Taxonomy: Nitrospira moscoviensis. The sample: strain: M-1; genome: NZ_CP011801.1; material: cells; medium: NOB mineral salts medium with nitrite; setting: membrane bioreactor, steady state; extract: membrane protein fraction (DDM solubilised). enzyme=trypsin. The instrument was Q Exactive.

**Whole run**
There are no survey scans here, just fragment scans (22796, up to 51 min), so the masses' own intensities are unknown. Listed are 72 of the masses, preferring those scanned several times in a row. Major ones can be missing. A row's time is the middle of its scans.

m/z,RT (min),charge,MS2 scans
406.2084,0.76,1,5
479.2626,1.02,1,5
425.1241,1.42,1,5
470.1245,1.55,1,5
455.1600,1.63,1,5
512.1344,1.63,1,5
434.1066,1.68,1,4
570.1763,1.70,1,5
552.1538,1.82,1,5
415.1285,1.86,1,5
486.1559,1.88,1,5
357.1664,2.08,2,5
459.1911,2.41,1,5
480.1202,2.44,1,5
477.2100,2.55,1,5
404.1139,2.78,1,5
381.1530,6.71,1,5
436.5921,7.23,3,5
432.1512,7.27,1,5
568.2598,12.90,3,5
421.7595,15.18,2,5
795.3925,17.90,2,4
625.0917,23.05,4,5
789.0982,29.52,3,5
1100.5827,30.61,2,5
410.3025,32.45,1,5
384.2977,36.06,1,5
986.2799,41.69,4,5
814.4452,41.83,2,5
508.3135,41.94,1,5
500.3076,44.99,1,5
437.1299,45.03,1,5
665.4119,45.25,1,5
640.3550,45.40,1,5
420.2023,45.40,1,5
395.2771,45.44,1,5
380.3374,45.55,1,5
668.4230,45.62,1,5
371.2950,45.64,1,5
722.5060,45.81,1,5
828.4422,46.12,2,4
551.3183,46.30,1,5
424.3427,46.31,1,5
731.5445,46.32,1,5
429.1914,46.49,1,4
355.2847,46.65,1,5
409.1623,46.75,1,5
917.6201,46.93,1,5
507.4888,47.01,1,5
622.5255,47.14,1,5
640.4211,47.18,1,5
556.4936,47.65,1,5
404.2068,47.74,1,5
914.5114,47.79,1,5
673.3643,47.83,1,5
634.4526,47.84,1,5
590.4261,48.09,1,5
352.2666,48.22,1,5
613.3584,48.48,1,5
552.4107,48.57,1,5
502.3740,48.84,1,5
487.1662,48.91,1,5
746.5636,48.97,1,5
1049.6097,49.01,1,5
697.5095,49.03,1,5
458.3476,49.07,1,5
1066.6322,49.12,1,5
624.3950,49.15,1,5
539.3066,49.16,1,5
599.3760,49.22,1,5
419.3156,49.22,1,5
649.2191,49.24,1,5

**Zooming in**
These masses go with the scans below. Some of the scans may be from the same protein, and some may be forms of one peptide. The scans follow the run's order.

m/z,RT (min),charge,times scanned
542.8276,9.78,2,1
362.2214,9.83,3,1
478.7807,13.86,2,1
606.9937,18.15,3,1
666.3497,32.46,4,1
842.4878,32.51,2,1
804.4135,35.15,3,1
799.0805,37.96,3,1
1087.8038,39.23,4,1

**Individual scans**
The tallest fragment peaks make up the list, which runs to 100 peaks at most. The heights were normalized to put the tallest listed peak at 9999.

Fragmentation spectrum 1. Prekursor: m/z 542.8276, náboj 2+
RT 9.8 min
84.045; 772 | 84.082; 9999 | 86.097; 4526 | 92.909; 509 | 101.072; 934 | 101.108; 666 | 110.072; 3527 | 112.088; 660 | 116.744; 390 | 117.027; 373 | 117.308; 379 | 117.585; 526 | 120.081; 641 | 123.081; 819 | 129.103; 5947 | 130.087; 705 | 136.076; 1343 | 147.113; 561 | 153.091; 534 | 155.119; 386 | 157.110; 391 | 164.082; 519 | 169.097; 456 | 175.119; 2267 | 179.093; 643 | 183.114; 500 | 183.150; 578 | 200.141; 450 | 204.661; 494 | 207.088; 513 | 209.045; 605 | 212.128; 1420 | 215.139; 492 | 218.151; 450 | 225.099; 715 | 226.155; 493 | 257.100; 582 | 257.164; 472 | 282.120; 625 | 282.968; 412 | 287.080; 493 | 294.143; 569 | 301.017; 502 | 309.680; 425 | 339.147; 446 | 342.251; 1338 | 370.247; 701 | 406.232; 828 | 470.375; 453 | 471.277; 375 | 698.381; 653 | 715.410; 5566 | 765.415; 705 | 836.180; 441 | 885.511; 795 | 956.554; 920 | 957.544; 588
Potential peptides:
1. KAGIPLTQTR [very high]
From: Glutamate-1-semialdehyde 2,1-aminomutase (hemL, A0A0K2GJ57)
Peaks accounted for: 84.045: imm(Q-NH3), 84.082: imm(K-NH3), 86.097: imm(L/I), 101.072: imm(Q), 101.108: a1, 112.088: imm(R-NH3), 157.110: y1-H2O, 175.119: y1, 183.114: b2-NH3, 200.141: b2, 257.164: b3, 309.680: y5^2, 342.251: a4, 370.247: b4, 406.232: y7-NH3^2, 698.381: y6-NH3, 715.410: y6, 885.511: y8, 956.554: y9

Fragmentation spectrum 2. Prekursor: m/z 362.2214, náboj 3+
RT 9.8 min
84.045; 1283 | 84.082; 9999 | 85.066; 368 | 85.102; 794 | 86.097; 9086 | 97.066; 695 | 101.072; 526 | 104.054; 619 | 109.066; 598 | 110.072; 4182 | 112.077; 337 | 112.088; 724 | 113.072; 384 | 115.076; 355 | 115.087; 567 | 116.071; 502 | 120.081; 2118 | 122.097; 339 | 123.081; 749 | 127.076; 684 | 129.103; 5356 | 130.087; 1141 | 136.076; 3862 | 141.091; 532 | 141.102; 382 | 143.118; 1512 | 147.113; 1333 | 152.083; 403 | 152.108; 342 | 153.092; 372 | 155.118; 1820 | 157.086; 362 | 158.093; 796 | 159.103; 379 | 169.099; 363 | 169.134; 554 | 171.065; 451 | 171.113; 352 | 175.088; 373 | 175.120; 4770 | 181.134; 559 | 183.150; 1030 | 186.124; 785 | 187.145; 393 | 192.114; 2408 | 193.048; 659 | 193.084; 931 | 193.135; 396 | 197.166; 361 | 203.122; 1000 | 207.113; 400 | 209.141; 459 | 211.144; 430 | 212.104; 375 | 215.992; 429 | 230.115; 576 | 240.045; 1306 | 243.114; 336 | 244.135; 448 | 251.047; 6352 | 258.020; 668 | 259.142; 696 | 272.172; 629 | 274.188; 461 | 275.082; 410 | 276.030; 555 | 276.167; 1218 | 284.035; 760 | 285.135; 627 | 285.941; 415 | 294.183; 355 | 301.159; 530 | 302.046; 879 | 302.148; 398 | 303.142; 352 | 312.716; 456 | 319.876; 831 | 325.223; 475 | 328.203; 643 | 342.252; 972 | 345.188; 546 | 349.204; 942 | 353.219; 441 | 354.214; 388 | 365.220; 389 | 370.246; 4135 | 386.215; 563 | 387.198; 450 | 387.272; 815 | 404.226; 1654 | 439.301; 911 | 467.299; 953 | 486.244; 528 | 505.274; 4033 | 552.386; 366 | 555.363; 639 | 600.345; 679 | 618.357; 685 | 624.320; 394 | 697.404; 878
Potential peptides:
1. KAGIPLTQTR [very high]
From: Glutamate-1-semialdehyde 2,1-aminomutase (hemL, A0A0K2GJ57)
Peaks accounted for: 84.045: imm(Q-NH3), 84.082: imm(K-NH3), 86.097: imm(L/I), 101.072: imm(Q), 112.088: imm(R-NH3), 158.093: y1-NH3, 175.120: y1, 244.135: y4-H2O^2, 259.142: y2-NH3, 276.167: y2, 342.252: a4, 349.204: y6-H2O^2, 353.219: b4-NH3, 370.246: b4, 386.215: y3-H2O, 387.198: y3-NH3, 404.226: y3, 439.301: a5, 467.299: b5, 505.274: y4, 600.345: y5-H2O, 618.357: y5, 697.404: y6-H2O

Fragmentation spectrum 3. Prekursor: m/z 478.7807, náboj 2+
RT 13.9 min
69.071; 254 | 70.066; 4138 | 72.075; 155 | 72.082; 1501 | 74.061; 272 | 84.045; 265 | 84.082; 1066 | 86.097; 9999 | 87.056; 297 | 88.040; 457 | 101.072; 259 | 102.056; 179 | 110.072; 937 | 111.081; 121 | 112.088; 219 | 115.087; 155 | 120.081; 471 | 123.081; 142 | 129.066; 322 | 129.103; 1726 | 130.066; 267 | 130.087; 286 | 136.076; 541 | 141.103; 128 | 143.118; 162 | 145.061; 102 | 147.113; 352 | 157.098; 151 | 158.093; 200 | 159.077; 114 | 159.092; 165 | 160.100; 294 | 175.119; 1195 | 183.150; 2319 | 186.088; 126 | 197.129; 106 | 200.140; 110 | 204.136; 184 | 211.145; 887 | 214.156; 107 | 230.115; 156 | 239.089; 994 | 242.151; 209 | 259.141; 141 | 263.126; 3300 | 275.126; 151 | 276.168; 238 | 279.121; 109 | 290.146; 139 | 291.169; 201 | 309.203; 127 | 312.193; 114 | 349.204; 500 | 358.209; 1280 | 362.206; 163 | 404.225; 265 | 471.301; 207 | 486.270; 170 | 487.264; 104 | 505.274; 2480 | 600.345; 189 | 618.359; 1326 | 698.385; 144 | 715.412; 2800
Relative to scan 1, the neutral mass is about 128.09 Da lighter. The peaks in common include that scan's y1 and y6. Moved by the same mass: that scan's b3 to 129.066 (b2 here), b4 to 242.151 (b3 here).
Potential peptides:
1. AGIPLTQTR [very high]
From: Glutamate-1-semialdehyde 2,1-aminomutase (hemL, A0A0K2GJ57)
Peaks accounted for: 70.066: imm(P), 74.061: imm(T), 84.045: imm(Q-NH3), 86.097: imm(L/I), 101.072: a2, 112.088: imm(R-NH3), 129.066: b2, 158.093: y1-NH3, 175.119: y1, 183.150: internal IP-CO, 211.145: internal IP, 214.156: a3, 230.115: internal TQ, 242.151: b3, 259.141: y2-NH3, 276.168: y2, 312.193: internal PLT, 349.204: y6-H2O^2, 358.209: y6^2, 404.225: y3, 487.264: y4-H2O, 505.274: y4, 600.345: y5-H2O, 618.359: y5, 698.385: y6-NH3, 715.412: y6

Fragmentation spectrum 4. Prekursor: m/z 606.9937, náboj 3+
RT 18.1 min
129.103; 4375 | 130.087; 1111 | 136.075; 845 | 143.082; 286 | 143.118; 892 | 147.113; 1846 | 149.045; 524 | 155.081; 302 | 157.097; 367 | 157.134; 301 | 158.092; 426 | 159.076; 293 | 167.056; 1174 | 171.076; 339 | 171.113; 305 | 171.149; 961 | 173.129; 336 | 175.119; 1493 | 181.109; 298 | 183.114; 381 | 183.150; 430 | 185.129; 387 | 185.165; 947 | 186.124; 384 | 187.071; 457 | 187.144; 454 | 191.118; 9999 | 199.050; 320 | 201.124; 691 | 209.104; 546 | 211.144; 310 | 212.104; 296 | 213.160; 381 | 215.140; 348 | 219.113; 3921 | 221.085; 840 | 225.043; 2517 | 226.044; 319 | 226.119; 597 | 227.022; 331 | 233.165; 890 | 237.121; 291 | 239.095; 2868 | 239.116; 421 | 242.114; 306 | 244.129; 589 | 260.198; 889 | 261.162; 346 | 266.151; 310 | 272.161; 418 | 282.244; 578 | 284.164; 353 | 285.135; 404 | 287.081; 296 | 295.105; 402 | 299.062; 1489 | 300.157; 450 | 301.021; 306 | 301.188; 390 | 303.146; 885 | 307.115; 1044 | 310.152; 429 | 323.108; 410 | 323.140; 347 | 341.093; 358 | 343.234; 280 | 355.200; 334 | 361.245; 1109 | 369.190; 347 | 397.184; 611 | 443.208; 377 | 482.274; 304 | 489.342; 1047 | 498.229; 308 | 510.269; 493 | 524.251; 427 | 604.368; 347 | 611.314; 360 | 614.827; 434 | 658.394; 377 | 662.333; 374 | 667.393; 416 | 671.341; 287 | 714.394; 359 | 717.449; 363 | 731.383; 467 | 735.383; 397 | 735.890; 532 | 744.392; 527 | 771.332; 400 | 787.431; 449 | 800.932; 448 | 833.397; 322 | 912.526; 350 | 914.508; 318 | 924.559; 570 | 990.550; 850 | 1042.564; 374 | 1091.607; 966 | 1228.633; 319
Potential peptides:
1. AFLSTAHTSADIDKTIK [very high]
From: Glutamate-1-semialdehyde 2,1-aminomutase (hemL, A0A0K2GJ57)
Peaks accounted for: 129.103: y1-H2O, 130.087: y1-NH3, 147.113: y1, 191.118: a2, 219.113: b2, 260.198: y2, 300.157: internal ADI, 310.152: internal TAH, 343.234: y3-H2O, 361.245: y3, 397.184: internal STAH, 489.342: y4, 604.368: y5, 614.827: y11^2, 717.449: y6, 735.383: y14-H2O^2, 735.890: y14-H2O^2+i, 744.392: y14^2, 800.932: y15^2, 990.550: y9, 1091.607: y10

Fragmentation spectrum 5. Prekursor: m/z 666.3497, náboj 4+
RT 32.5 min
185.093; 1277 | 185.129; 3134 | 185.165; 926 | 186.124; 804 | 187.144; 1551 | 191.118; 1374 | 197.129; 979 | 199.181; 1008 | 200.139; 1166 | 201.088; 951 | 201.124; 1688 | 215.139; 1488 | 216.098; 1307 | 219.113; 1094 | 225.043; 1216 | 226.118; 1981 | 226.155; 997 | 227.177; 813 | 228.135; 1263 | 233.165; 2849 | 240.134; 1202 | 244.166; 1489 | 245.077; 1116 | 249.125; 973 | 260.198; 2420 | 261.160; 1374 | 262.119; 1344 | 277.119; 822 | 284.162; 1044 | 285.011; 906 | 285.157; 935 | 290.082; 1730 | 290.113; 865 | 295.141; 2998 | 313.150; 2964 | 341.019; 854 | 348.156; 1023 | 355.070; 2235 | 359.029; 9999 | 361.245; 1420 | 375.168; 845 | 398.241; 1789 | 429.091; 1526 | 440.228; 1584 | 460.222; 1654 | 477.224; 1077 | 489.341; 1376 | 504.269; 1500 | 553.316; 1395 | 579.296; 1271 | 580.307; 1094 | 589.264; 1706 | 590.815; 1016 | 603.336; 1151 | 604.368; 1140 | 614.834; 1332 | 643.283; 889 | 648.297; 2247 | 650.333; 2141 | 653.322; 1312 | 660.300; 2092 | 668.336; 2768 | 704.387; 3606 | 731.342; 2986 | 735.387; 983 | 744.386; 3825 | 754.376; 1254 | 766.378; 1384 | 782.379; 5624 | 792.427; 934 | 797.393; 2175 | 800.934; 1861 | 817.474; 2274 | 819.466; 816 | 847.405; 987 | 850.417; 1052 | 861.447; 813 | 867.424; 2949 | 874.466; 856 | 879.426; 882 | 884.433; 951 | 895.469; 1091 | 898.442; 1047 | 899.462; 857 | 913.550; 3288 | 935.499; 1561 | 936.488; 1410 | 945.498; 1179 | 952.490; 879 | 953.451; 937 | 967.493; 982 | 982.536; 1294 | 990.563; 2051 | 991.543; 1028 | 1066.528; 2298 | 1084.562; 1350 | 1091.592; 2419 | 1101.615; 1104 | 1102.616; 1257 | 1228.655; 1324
Against scan 4, the neutral mass is about 843.41 Da heavier. Recurring here: scan 4's y2, y3, y4, y5, y10, y11^2, y14^2 and y15^2.
Potential peptides:
1. LAPSQFEAAFLSTAHTSADIDKTIK [very high]
From: Glutamate-1-semialdehyde 2,1-aminomutase (hemL, A0A0K2GJ57)
Peaks accounted for: 185.129: b2, 260.198: y2, 361.245: y3, 489.341: y4, 604.368: y5, 614.834: y11^2, 735.387: y14-H2O^2, 744.386: y14^2, 792.427: y15-NH3^2, 800.934: y15^2, 874.466: y16^2, 898.442: b9-NH3, 945.498: y18^2, 1091.592: y10, 1228.655: y11

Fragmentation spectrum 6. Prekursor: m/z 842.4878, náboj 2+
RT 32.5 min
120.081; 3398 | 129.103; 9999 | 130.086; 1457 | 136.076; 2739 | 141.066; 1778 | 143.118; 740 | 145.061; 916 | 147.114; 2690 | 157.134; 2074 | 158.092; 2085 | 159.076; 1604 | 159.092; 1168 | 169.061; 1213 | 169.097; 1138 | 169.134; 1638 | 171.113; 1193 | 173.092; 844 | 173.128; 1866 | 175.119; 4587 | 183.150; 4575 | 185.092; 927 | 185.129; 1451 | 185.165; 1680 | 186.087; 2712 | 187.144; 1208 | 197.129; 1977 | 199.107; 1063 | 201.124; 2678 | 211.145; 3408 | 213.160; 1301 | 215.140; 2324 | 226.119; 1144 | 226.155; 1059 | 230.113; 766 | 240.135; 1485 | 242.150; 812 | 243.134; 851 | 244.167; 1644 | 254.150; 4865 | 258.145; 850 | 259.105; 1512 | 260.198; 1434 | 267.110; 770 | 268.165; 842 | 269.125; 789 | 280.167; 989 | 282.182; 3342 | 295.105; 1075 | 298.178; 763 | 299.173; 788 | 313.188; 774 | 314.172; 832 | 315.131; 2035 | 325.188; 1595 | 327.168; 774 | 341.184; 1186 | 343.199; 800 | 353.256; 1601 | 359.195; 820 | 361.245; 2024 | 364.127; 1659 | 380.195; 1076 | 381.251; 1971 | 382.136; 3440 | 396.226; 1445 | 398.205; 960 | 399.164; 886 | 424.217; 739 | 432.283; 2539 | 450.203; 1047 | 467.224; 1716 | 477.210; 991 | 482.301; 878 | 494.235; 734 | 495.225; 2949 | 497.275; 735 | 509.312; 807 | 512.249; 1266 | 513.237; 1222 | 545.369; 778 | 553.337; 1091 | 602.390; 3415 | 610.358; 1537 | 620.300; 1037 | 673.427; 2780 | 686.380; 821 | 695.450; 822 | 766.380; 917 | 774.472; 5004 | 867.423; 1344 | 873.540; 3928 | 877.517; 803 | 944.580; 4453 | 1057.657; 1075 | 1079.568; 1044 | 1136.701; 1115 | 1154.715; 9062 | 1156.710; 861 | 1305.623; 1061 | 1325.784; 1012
Potential peptides:
1. GTLSGNPLAVTAGLATLK [very high]
From: Glutamate-1-semialdehyde 2,1-aminomutase (hemL, A0A0K2GJ57)
Peaks accounted for: 129.103: y1-H2O, 130.086: y1-NH3, 141.066: b2-H2O, 147.114: y1, 159.076: b2, 230.113: internal TAG, 240.135: internal LSG-H2O, 242.150: internal AGL, 244.167: a3, 254.150: b3-H2O, 258.145: internal LSG, 259.105: internal SGN, 260.198: y2, 269.125: internal GNP, 282.182: internal PLA, 313.188: internal AGLA, 325.188: internal NPL, 341.184: b4-H2O, 343.199: internal AVTA, 359.195: b4, 361.245: y3, 381.251: internal PLAV, 396.226: internal NPLA, 398.205: b5-H2O, 432.283: y4, 482.301: internal PLAVT, 512.249: b6-H2O, 513.237: b6-NH3, 545.369: y5, 553.337: internal PLAVTA, 602.390: y6, 673.427: y7, 774.472: y8, 873.540: y9, 944.580: y10, 1057.657: y11, 1136.701: y12-H2O, 1154.715: y12, 1325.784: y14

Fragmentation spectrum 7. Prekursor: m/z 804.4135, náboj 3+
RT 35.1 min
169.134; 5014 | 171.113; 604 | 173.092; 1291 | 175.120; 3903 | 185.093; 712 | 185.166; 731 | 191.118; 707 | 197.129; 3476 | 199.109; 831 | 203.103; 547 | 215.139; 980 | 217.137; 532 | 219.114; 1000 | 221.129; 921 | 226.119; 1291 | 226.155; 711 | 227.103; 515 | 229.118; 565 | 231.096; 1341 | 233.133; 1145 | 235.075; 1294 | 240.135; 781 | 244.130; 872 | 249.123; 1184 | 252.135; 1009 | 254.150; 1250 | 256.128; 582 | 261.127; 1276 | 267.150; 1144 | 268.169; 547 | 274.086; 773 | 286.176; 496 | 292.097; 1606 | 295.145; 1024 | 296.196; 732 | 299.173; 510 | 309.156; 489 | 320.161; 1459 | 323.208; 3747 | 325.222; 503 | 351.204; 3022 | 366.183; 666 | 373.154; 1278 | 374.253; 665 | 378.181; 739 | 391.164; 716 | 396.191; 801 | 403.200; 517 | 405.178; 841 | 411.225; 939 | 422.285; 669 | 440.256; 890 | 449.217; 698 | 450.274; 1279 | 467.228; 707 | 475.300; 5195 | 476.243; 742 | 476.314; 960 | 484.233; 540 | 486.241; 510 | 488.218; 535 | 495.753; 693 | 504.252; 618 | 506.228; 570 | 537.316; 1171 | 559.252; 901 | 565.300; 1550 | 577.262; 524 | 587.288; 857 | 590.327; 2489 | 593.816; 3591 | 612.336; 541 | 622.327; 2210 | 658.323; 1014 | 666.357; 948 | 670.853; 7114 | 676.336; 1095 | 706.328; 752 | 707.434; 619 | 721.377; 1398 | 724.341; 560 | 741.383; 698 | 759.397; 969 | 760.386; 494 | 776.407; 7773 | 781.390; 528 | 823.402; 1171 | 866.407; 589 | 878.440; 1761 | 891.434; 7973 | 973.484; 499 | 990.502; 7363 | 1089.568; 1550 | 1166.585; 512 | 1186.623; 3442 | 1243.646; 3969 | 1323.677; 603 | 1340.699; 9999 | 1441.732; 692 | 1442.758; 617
Potential peptides:
1. VGSM(ox)LTAFFTPGPVVDWDTAKR [very high]
From: Glutamate-1-semialdehyde 2,1-aminomutase (hemL, A0A0K2GJ57)
Peaks accounted for: 169.134: internal PV-CO, 171.113: internal TP-CO, 173.092: internal TA, 175.120: y1, 191.118: internal AF-CO, 197.129: internal PV, 199.109: internal TP, 215.139: internal LT, 219.114: internal AF, 221.129: internal FT-CO, 226.119: b3-H2O, 233.133: internal M(ox)L-CO, 235.075: internal SM(ox), 244.130: b3, 249.123: internal FT, 252.135: internal PGP, 254.150: internal GPV, 256.128: internal TPG, 261.127: internal M(ox)L, 267.150: internal FF-CO, 268.169: internal LTA-H2O, 274.086: internal GSM(ox)-H2O, 286.176: internal LTA, 292.097: internal GSM(ox), 295.145: internal FF, 296.196: internal PVV, 320.161: internal TAF, 351.204: internal PGPV, 366.183: internal AFF, 373.154: b4-H2O, 374.253: y3, 378.181: internal FFT-H2O, 391.164: b4, 396.191: internal FFT, 403.200: internal FTPG, 411.225: internal PVVD, 450.274: internal PGPVV, 467.228: internal TAFF, 475.300: y4, 486.241: b5-H2O, 495.753: y8^2, 504.252: b5, 565.300: internal PGPVVD, 587.288: b6-H2O, 590.327: y5, 593.816: y10^2, 612.336: b7-CH4SO, 622.327: y11^2, 658.323: b7-H2O, 670.853: y12^2, 676.336: b7, 721.377: y13^2, 776.407: y6, 823.402: b8, 891.434: y7, 973.484: y8-NH3, 990.502: y8, 1089.568: y9, 1186.623: y10, 1243.646: y11, 1323.677: y12-NH3, 1340.699: y12

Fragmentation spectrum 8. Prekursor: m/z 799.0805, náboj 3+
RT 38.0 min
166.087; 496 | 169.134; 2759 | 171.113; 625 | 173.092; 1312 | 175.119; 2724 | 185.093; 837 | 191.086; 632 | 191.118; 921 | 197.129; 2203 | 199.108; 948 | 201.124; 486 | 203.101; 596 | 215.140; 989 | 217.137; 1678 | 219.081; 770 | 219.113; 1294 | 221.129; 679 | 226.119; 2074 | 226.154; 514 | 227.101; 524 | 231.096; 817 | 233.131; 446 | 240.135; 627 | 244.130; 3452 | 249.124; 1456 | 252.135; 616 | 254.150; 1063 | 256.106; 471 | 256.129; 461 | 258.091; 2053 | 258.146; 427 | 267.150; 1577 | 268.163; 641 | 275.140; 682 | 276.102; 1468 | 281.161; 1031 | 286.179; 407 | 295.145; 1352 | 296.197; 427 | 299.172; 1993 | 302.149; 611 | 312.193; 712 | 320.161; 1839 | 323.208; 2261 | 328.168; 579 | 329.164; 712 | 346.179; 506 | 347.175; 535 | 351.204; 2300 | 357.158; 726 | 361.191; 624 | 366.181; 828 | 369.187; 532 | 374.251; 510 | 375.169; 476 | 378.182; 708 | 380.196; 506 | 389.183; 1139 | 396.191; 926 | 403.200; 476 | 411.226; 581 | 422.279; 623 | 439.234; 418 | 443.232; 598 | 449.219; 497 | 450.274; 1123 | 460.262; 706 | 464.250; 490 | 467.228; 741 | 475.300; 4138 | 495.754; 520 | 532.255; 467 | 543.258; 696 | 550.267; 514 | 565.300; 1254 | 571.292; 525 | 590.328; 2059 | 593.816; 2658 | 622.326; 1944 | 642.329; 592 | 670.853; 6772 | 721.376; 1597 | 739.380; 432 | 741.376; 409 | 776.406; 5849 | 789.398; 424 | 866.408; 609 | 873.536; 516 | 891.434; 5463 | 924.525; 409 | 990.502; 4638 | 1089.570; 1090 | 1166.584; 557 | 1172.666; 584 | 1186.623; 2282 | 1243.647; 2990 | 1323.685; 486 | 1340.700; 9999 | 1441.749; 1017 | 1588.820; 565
Relative to scan 7, the neutral mass is about 16.00 Da lighter. Shared peaks include that scan's y9, y10, y10^2, y11, y11^2, y12, y12^2 and y13^2. Moved by the same mass: that scan's b4 to 375.169.
Potential peptides:
1. VGSMLTAFFTPGPVVDWDTAKR [very high]
From: Glutamate-1-semialdehyde 2,1-aminomutase (hemL, A0A0K2GJ57)
Peaks accounted for: 169.134: internal PV-CO, 171.113: internal TP-CO, 173.092: internal TA, 175.119: y1, 191.086: internal SM-CO, 191.118: internal AF-CO, 197.129: internal PV, 199.108: internal TP, 215.140: internal LT, 219.081: internal SM, 219.113: internal AF, 221.129: internal FT-CO, 226.119: b3-H2O, 244.130: b3, 249.124: internal FT, 252.135: internal PGP, 254.150: internal GPV, 256.129: internal TPG, 258.091: internal GSM-H2O, 267.150: internal FF-CO, 276.102: internal GSM, 286.179: internal LTA, 295.145: internal FF, 296.197: internal PVV, 302.149: internal TAF-H2O, 320.161: internal TAF, 328.168: internal MLT-H2O, 346.179: internal MLT, 347.175: a4, 351.204: internal PGPV, 357.158: b4-H2O, 366.181: internal AFF, 374.251: y3, 375.169: b4, 378.182: internal FFT-H2O, 380.196: y6-NH3^2, 389.183: internal GSML, 396.191: internal FFT, 403.200: internal FTPG, 411.226: internal PVVD, 450.274: internal PGPVV, 467.228: internal TAFF, 475.300: y4, 495.754: y8^2, 565.300: internal PGPVVD, 571.292: b6-H2O, 590.328: y5, 593.816: y10^2, 622.326: y11^2, 642.329: b7-H2O, 670.853: y12^2, 721.376: y13^2, 776.406: y6, 789.398: b8-H2O, 891.434: y7, 990.502: y8, 1089.570: y9, 1186.623: y10, 1243.647: y11, 1340.700: y12, 1441.749: y13, 1588.820: y14

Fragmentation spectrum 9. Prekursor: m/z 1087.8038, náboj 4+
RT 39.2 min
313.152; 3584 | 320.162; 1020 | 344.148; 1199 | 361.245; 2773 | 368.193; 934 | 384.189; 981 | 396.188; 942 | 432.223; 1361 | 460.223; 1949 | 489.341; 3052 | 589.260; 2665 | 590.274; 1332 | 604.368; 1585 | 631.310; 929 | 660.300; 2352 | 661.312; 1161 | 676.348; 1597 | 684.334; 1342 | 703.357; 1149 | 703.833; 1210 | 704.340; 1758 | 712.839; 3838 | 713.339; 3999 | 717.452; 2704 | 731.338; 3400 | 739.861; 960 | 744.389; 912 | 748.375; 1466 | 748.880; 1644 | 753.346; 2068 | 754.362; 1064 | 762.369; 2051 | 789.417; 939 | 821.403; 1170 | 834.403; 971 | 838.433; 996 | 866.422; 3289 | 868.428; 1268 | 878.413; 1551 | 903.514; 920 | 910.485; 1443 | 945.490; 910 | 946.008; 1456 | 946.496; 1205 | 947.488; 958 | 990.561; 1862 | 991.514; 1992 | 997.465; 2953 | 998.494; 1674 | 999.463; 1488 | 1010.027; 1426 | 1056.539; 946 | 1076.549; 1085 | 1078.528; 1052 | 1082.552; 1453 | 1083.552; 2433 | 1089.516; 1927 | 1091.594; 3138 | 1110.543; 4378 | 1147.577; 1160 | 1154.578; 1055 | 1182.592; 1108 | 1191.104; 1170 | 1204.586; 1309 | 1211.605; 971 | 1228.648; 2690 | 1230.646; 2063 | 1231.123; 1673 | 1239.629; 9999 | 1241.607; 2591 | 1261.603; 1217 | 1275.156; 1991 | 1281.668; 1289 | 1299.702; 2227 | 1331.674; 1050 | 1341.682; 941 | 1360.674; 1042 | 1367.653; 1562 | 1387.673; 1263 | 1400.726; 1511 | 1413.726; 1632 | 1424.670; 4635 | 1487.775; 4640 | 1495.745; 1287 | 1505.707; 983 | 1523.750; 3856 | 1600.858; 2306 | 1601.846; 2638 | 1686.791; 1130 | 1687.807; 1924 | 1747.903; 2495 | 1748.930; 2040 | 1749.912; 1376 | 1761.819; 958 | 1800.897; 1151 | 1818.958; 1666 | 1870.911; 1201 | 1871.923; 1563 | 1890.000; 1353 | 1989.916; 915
Relative to scan 5, this peptide measures about 1685.82 Da heavier. Recurring here: scan 5's y3, y4, y5, y10, y11, y14^2 and y18^2. Moved by the same mass: scan 5's b2 to 1870.911 (b16 here).
Potential peptides:
1. YGTFFHLMLEQGVYLAPSQFEAAFLSTAHTSADIDKTIK [very high]
From: Glutamate-1-semialdehyde 2,1-aminomutase (hemL, A0A0K2GJ57)
Peaks accounted for: 313.152: internal PSQ, 320.162: internal GVY, 344.148: internal DID, 361.245: y3, 384.189: internal APSQ, 460.223: internal PSQF, 489.341: y4, 589.260: internal PSQFE, 604.368: y5, 660.300: internal PSQFEA, 684.334: b11^2, 703.833: b12-H2O^2, 704.340: b12-H2O^2+i, 712.839: b12^2, 713.339: b12^2+i, 717.452: y6, 744.389: y14^2, 753.346: b6, 762.369: b13^2, 866.422: b7, 903.514: y8, 945.490: y18^2, 990.561: y9, 997.465: b8, 1010.027: y19^2, 1082.552: a9, 1083.552: y20^2, 1091.594: y10, 1110.543: b9, 1147.577: y21^2, 1182.592: y22-NH3^2, 1191.104: y22^2, 1228.648: y11, 1230.646: y23-H2O^2, 1231.123: y23-NH3^2, 1239.629: y23^2, 1275.156: y24^2, 1281.668: y12-H2O, 1299.702: y12, 1331.674: y25^2, 1367.653: b11, 1400.726: y13, 1424.670: b12, 1487.775: y14, 1495.745: a13, 1505.707: b13-H2O, 1523.750: b13, 1600.858: y15, 1686.791: b14, 1687.807: b14+i, 1747.903: y16, 1818.958: y17, 1870.911: b16, 1871.923: b16+i, 1890.000: y18

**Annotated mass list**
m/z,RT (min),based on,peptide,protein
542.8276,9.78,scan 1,KAGIPLTQTR,hemL
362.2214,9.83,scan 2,KAGIPLTQTR,hemL
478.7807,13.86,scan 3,AGIPLTQTR,hemL
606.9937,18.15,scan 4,AFLSTAHTSADIDKTIK,hemL
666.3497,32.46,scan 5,LAPSQFEAAFLSTAHTSADIDKTIK,hemL
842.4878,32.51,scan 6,GTLSGNPLAVTAGLATLK,hemL
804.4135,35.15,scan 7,VGSM(ox)LTAFFTPGPVVDWDTAKR,hemL
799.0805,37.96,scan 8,VGSMLTAFFTPGPVVDWDTAKR,hemL
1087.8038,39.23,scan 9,YGTFFHLMLEQGVYLAPSQFEAAFLSTAHTSADIDKTIK,hemL

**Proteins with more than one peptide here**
- Scans 1, 2, 3, 4, 5, 6, 7, 8 and 9: 7 peptides of Glutamate-1-semialdehyde 2,1-aminomutase (hemL, A0A0K2GJ57). These scans cover residues 298-315, 343-374 and 380-418 of its 427 residues.